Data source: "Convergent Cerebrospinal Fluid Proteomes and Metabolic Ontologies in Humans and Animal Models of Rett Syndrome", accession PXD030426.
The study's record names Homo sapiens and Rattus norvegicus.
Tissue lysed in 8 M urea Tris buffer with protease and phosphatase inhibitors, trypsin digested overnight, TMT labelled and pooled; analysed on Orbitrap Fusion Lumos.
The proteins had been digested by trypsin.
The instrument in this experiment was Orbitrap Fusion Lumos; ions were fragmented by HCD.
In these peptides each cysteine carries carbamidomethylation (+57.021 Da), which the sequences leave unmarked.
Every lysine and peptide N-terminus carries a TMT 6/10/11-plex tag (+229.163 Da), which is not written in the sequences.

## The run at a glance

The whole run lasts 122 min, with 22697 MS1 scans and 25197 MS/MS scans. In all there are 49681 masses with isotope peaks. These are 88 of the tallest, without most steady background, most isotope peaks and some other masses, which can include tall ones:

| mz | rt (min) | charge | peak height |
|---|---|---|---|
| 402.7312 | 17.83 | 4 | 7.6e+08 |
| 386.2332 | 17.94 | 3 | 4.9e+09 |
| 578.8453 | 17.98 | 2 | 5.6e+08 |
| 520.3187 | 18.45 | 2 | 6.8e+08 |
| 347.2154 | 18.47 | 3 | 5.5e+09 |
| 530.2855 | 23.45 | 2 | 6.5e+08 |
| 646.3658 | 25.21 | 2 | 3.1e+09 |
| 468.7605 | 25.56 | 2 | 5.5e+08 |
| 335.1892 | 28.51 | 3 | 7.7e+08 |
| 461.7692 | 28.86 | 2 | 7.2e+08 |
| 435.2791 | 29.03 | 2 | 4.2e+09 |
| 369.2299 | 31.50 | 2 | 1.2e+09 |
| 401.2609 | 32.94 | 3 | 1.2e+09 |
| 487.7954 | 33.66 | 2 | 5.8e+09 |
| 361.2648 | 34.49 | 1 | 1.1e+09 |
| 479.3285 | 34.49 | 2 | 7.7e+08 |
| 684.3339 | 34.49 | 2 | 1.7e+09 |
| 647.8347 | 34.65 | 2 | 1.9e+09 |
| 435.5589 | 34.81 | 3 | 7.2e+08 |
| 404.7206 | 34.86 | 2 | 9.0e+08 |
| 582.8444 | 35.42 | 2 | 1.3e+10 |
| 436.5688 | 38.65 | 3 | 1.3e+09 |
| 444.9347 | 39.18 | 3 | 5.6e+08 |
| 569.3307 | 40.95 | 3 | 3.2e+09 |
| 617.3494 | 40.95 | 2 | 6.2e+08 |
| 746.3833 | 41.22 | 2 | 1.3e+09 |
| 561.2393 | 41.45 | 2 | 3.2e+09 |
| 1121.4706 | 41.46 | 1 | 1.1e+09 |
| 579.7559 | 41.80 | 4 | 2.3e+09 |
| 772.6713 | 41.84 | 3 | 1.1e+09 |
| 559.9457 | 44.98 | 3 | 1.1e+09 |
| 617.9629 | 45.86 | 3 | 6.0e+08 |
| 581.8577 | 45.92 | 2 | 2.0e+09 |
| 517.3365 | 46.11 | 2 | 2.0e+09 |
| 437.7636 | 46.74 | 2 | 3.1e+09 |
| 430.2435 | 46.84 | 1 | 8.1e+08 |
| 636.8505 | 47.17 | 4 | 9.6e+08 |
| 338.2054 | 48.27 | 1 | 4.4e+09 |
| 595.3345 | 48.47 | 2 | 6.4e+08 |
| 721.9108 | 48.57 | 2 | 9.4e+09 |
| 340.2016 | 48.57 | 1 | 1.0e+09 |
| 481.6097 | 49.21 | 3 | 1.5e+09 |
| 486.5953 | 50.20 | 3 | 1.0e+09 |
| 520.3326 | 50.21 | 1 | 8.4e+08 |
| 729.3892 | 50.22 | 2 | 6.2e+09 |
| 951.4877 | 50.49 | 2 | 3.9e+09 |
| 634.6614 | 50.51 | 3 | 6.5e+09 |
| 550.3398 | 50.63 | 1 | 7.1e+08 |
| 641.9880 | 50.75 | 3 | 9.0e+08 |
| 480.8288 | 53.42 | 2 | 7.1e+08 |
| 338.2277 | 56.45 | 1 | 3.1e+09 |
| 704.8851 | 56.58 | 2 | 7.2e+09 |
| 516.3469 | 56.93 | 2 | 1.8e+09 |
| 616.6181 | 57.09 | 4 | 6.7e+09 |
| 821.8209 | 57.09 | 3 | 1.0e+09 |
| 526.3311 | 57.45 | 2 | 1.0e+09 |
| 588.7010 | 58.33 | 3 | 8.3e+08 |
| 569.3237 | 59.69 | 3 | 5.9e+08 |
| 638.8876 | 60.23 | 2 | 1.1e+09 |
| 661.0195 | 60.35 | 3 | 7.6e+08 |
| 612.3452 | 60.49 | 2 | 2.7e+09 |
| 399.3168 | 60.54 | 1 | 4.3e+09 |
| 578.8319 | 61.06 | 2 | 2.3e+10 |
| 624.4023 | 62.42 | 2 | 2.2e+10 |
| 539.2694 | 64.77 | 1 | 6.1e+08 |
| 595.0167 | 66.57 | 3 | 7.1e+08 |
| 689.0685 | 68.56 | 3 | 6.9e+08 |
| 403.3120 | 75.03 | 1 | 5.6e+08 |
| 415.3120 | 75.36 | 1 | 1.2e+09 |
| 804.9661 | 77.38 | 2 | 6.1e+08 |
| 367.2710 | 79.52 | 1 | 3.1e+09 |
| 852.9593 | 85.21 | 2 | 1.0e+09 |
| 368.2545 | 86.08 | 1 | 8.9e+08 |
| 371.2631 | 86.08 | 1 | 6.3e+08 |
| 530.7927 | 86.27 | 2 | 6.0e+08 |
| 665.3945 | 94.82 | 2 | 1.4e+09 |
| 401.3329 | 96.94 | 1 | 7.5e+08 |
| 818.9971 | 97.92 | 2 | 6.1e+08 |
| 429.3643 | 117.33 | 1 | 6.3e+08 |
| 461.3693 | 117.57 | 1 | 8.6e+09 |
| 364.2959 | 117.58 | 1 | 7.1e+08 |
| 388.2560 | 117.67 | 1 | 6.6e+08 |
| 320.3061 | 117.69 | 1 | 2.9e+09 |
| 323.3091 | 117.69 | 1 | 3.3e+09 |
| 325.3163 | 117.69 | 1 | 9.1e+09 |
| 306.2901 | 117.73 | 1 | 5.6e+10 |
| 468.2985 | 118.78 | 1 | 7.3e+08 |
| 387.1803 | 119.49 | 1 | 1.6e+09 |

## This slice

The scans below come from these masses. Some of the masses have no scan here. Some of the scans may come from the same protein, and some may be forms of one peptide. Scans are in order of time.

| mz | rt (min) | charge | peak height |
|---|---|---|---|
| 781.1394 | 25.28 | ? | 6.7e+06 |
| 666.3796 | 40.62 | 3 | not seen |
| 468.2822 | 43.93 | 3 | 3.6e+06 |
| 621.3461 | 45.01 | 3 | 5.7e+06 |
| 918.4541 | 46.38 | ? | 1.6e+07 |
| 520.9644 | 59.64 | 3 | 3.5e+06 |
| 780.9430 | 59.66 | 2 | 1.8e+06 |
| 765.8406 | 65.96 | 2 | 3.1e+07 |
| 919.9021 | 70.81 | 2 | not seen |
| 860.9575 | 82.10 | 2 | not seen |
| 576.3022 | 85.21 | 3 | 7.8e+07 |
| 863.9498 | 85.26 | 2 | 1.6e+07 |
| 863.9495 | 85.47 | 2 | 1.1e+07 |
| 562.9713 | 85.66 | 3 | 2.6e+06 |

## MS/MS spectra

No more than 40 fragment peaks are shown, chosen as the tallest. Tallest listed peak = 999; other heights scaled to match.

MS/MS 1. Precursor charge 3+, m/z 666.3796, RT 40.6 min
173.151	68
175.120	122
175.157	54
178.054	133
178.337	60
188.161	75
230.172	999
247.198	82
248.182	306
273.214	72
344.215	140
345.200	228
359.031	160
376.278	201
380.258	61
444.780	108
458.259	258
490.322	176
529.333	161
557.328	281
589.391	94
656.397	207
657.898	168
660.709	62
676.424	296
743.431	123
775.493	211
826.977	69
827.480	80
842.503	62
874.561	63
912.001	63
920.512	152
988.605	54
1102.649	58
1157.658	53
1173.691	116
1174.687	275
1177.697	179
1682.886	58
Candidates:
1. N[Deamidated]KYEDEINKR	moderate
Source protein: Keratin, type II cytoskeletal 1 (KRT1, P04264, Homo sapiens) (or a close relative), if the peptide is right
Interpreted peaks: 175.120 = y1, 230.172 = tag ion, 345.200 = b1, 380.258 = y4 2+, 444.780 = y5 2+, 660.709 = p-NH3 3+, 826.977 = y9 2+, 827.480 = y9 2+ isotope

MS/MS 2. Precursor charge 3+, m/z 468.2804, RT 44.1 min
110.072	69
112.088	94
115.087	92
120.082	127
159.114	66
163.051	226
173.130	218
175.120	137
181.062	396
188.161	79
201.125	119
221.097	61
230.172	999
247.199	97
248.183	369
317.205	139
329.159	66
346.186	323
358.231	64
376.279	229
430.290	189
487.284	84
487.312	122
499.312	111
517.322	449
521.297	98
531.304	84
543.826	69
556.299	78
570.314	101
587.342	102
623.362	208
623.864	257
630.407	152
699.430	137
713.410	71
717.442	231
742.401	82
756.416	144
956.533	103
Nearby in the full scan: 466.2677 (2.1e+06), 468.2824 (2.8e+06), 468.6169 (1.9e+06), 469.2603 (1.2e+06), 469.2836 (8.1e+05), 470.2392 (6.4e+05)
Candidates:
1. SISISVAR[Methyl]GGGR	strong
Source protein: Keratin, type II cytoskeletal 1 (KRT1, P04264, Homo sapiens) (or a close relative)
Interpreted peaks: 112.088 = imm(R-NH3), 175.120 = y1, 230.172 = tag ion, 317.205 = b1, 329.159 = y4-NH3, 346.186 = y4, 430.290 = b2, 487.284 = y10 2+, 499.312 = b3-H2O, 517.322 = b3, 543.826 = y11 2+, 570.314 = y6-NH3, 587.342 = y6, 630.407 = b4, 699.430 = b5-H2O, 717.442 = b5, 756.416 = y8-NH3, 956.533 = y10-NH3

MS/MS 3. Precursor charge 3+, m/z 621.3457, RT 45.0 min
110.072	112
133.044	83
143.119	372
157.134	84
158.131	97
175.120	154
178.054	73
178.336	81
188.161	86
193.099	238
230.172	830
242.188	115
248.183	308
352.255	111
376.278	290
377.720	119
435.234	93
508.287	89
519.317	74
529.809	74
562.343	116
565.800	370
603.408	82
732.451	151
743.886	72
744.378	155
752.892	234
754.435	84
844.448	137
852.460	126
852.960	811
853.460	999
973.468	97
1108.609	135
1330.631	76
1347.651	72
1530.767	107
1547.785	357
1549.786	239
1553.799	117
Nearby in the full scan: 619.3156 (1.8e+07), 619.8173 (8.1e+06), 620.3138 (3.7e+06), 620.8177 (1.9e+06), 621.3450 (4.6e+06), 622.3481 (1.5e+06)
Candidates:
1. NKYEDEINK plus a sodium ion in place of a proton (+21.982 Da), site not determined	weak
Source protein: Keratin, type II cytoskeletal 1 (KRT1, P04264, Homo sapiens) (or a close relative), if the peptide is right
Interpreted peaks: 230.172 = tag ion, 376.278 = y1, 377.720 = y4 2+, 435.234 = y5 2+, 603.408 = y3, 743.886 = b8 2+, 754.435 = y4, 1108.609 = b5

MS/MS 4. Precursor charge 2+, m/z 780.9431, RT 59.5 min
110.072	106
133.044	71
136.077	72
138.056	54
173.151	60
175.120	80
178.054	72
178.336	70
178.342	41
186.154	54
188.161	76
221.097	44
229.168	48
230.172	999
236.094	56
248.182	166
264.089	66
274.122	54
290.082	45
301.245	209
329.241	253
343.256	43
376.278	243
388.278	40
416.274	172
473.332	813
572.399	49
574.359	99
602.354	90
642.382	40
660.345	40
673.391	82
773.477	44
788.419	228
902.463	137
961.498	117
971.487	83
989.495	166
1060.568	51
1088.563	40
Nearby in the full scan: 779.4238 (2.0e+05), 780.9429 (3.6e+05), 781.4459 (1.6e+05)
Candidates:
1. VSWADNSVPK	very strong
Source protein: Netrin receptor DCC (DCC, P43146, Homo sapiens)
Interpreted peaks: 230.172 = tag ion, 274.122 = internal SW, 301.245 = a1, 329.241 = b1, 376.278 = y1, 388.278 = a2, 416.274 = b2, 473.332 = y2, 572.399 = y3, 574.359 = a3, 602.354 = b3, 673.391 = b4, 773.477 = y5, 788.419 = b5, 902.463 = b6, 961.498 = a7, 971.487 = b7-H2O, 989.495 = b7, 1060.568 = a8, 1088.563 = b8

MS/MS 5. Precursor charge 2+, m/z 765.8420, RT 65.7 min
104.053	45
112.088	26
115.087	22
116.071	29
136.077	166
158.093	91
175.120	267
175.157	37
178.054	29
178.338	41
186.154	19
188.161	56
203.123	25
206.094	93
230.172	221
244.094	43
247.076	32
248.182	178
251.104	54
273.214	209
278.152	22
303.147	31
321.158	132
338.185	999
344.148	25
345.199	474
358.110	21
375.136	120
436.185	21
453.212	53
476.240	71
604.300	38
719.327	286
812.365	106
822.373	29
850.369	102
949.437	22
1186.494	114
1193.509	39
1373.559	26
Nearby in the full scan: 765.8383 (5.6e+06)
Candidates:
1. N[Deamidated]MQDMVEDYR	very strong
Source protein: Keratin, type II cytoskeletal 1 (KRT1, P04264, Homo sapiens) (or a close relative)
Interpreted peaks: 104.053 = imm(M), 112.088 = imm(R-NH3), 136.077 = imm(Y), 158.093 = y1-NH3, 175.120 = y1, 230.172 = tag ion, 244.094 = internal QD, 247.076 = internal DM, 321.158 = y2-NH3, 338.185 = y2, 344.148 = internal VED, 345.199 = b1, 375.136 = internal MQD, 436.185 = y3-NH3, 453.212 = y3, 476.240 = b2, 604.300 = b3, 719.327 = b4, 812.365 = y6, 822.373 = a5, 850.369 = b5, 949.437 = b6, 1186.494 = y9, 1193.509 = b8

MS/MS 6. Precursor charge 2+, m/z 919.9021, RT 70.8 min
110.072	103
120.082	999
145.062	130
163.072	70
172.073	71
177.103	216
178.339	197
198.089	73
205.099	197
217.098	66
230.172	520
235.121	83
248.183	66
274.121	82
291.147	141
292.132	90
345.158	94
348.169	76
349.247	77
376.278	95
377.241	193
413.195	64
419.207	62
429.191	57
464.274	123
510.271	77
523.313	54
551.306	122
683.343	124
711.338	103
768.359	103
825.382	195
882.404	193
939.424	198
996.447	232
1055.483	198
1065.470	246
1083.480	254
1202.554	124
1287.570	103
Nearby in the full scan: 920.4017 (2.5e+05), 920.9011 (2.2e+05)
Candidates:
1. FSSCGGGGGSFGAGGGFGS	very strong
Source protein: Keratin, type II cytoskeletal 1 (KRT1, P04264, Homo sapiens) (or a close relative)
Interpreted peaks: 120.082 = imm(F), 145.062 = y2-H2O, 163.072 = y2, 172.073 = internal GGG, 177.103 = internal FG-CO, 205.099 = internal FG, 230.172 = tag ion, 292.132 = y3-H2O, 349.247 = a1, 377.241 = b1, 464.274 = b2, 523.313 = a3, 551.306 = b3, 683.343 = a4, 711.338 = b4, 768.359 = b5, 825.382 = b6, 882.404 = b7, 939.424 = b8, 996.447 = b9, 1055.483 = a10, 1065.470 = b10-H2O, 1083.480 = b10, 1287.570 = b12

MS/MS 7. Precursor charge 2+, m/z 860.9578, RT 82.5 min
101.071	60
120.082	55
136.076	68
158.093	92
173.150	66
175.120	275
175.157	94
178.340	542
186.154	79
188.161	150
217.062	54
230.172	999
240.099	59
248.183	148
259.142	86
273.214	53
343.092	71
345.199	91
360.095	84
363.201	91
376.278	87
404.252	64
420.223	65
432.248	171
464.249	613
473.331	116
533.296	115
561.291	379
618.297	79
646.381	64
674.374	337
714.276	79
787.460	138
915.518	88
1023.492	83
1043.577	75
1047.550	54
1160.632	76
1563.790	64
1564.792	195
Candidates:
1. W[Oxidation]ELLQQVDTSTR	strong
Source protein: Keratin, type II cytoskeletal 1 (KRT1, P04264, Homo sapiens) (or a close relative)
Interpreted peaks: 101.071 = imm(Q), 158.093 = y1-NH3, 175.120 = y1, 230.172 = tag ion, 259.142 = y2-NH3, 363.201 = y3, 404.252 = a1, 432.248 = b1, 464.249 = y4, 533.296 = a2, 561.291 = b2, 646.381 = a3, 674.374 = b3, 787.460 = b4, 915.518 = b5, 1043.577 = b6, 1047.550 = y9, 1160.632 = y10

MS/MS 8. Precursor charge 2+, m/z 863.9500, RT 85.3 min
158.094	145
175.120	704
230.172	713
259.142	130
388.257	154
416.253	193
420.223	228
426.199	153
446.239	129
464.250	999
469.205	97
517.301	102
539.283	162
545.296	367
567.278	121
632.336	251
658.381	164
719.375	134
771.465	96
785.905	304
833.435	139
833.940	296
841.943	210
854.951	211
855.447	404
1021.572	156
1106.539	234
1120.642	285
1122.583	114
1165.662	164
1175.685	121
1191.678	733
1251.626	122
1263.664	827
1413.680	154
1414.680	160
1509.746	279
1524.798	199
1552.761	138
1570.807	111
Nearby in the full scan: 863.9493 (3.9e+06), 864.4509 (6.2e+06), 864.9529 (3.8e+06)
Candidates:
1. WELLQQVDTSTR plus a sodium ion in place of a proton (+21.982 Da), site not determined	strong
Source protein: Keratin, type II cytoskeletal 1 (KRT1, P04264, Homo sapiens) (or a close relative)
Interpreted peaks: 158.094 = y1-NH3, 175.120 = y1, 230.172 = tag ion, 259.142 = y2-NH3, 388.257 = a1, 416.253 = b1, 446.239 = y4-H2O, 464.250 = y4, 517.301 = a2, 545.296 = b2, 658.381 = b3, 771.465 = b4, 854.951 = p-H2O 2+, 855.447 = p-NH3 2+, 1263.664 = b8

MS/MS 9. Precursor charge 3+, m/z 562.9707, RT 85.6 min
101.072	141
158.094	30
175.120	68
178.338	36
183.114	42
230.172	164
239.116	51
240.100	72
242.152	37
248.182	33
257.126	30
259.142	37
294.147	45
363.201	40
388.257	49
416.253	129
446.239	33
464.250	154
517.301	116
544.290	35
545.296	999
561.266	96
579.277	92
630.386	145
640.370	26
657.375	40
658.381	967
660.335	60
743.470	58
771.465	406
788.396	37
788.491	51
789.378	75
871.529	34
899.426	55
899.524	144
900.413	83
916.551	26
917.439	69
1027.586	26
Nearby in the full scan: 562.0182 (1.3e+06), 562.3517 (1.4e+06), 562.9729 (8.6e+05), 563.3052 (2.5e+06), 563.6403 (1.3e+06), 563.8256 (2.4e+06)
Relative to scan 7, the neutral mass is about 34.01 Da lighter. Recurring here: scan 7's y1, y3 and y4.
Candidates:
1. WELLQQVD[Dehydrated]TSTR	moderate
Source protein: Keratin, type II cytoskeletal 1 (KRT1, P04264, Homo sapiens) (or a close relative), if the peptide is right
Interpreted peaks: 101.072 = imm(Q), 158.094 = y1-NH3, 175.120 = y1, 230.172 = tag ion, 242.152 = internal LQ, 257.126 = internal QQ, 259.142 = y2-NH3, 363.201 = y3, 388.257 = a1, 416.253 = b1, 446.239 = y4-H2O, 464.250 = y4, 517.301 = a2, 545.296 = b2, 561.266 = y5, 630.386 = a3, 640.370 = b3-H2O, 658.381 = b3, 660.335 = y6, 743.470 = a4, 771.465 = b4, 788.396 = y7, 871.529 = a5, 899.426 = y8-NH3, 899.524 = b5, 1027.586 = b6

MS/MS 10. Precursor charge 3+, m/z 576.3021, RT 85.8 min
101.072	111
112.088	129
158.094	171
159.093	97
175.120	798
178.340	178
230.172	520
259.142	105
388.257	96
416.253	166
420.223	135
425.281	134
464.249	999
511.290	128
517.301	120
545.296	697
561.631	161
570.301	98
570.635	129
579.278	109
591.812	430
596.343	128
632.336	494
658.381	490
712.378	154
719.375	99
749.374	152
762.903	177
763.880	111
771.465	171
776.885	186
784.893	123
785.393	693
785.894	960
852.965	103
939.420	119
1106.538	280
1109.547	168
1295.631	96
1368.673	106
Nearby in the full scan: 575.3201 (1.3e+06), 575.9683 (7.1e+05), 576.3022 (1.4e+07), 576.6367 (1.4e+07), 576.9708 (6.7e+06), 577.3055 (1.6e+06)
Same neutral mass as scan 8, at another charge and at about the same time. Shared peaks include that scan's b1, b2, b3, b4, y1 and y4.
Candidates:
1. WELLQQVDTSTR with a sodium ion in place of a proton (+21.982 Da); the site is not settled	strong
Source protein: Keratin, type II cytoskeletal 1 (KRT1, P04264, Homo sapiens) (or a close relative)
Interpreted peaks: 101.072 = imm(Q), 112.088 = imm(R-NH3), 158.094 = y1-NH3, 159.093 = imm(W), 175.120 = y1, 230.172 = tag ion, 259.142 = y2-NH3, 388.257 = a1, 416.253 = b1, 464.249 = y4, 517.301 = a2, 545.296 = b2, 570.301 = p-H2O 3+, 570.635 = p-NH3 3+, 591.812 = y10 2+, 658.381 = b3, 771.465 = b4, 939.420 = y8-NH3

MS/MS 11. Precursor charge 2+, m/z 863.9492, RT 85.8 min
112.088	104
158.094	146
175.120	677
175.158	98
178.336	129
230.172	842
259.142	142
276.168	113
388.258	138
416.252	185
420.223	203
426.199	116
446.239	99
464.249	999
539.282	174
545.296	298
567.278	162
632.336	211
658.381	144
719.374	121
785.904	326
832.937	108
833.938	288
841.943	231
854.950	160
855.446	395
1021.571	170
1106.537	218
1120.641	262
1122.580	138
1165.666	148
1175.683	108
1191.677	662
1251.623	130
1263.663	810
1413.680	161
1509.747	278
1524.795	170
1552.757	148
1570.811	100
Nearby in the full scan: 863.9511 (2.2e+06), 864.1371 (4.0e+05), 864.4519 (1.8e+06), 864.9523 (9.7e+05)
Candidates:
1. WELLQQVDTSTR, carrying a sodium ion in place of a proton (+21.982 Da) at an undetermined site	weak
Source protein: Keratin, type II cytoskeletal 1 (KRT1, P04264, Homo sapiens) (or a close relative), if the peptide is right
Interpreted peaks: 112.088 = imm(R-NH3), 158.094 = y1-NH3, 175.120 = y1, 230.172 = tag ion, 259.142 = y2-NH3, 276.168 = y2, 388.258 = a1, 416.252 = b1, 446.239 = y4-H2O, 464.249 = y4, 539.282 = a2, 567.278 = b2, 854.950 = p-H2O 2+, 855.446 = p-NH3 2+, 1263.663 = b8

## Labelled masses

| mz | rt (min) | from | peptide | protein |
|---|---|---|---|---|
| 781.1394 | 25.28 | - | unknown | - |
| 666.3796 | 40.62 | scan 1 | N[Deamidated]KYEDEINKR (uncertain) | KRT1 (or a close relative), if the peptide is right |
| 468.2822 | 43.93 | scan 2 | SISISVAR[Methyl]GGGR | KRT1 (or a close relative) |
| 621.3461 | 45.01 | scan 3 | NKYEDEINK plus a sodium ion in place of a proton (+21.982 Da), site not determined (only a guess) | KRT1 (or a close relative), if the peptide is right |
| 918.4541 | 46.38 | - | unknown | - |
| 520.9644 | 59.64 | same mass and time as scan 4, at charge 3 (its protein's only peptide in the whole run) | VSWADNSVPK | DCC (rests on one peptide) |
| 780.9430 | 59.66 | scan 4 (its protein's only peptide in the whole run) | VSWADNSVPK | DCC (rests on one peptide) |
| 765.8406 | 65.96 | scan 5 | N[Deamidated]MQDMVEDYR | KRT1 (or a close relative) |
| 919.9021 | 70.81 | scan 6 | FSSCGGGGGSFGAGGGFGS | KRT1 (or a close relative) |
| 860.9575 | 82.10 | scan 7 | W[Oxidation]ELLQQVDTSTR | KRT1 (or a close relative) |
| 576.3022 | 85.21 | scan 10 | WELLQQVDTSTR with a sodium ion in place of a proton (+21.982 Da) (unlocalised) | KRT1 (or a close relative) |
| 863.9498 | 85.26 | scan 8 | WELLQQVDTSTR, carrying a sodium ion in place of a proton (+21.982 Da) at an undetermined site | KRT1 (or a close relative) |
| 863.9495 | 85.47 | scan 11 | WELLQQVDTSTR and a sodium ion in place of a proton (+21.982 Da), position not fixed by the fragments (only a guess) | KRT1 (or a close relative), if the peptide is right |
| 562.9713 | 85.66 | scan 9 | WELLQQVD[Dehydrated]TSTR (uncertain) | KRT1 (or a close relative), if the peptide is right |

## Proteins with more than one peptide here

- Scans 2, 5, 6, 7, 8 and 10: 4 peptides of Keratin, type II cytoskeletal 1 (KRT1, P04264, Homo sapiens). These scans cover residues 46-64, 75-86, 212-223 and 258-267 of its 644 residues. Scans 1, 3, 9 and 11 may belong here too.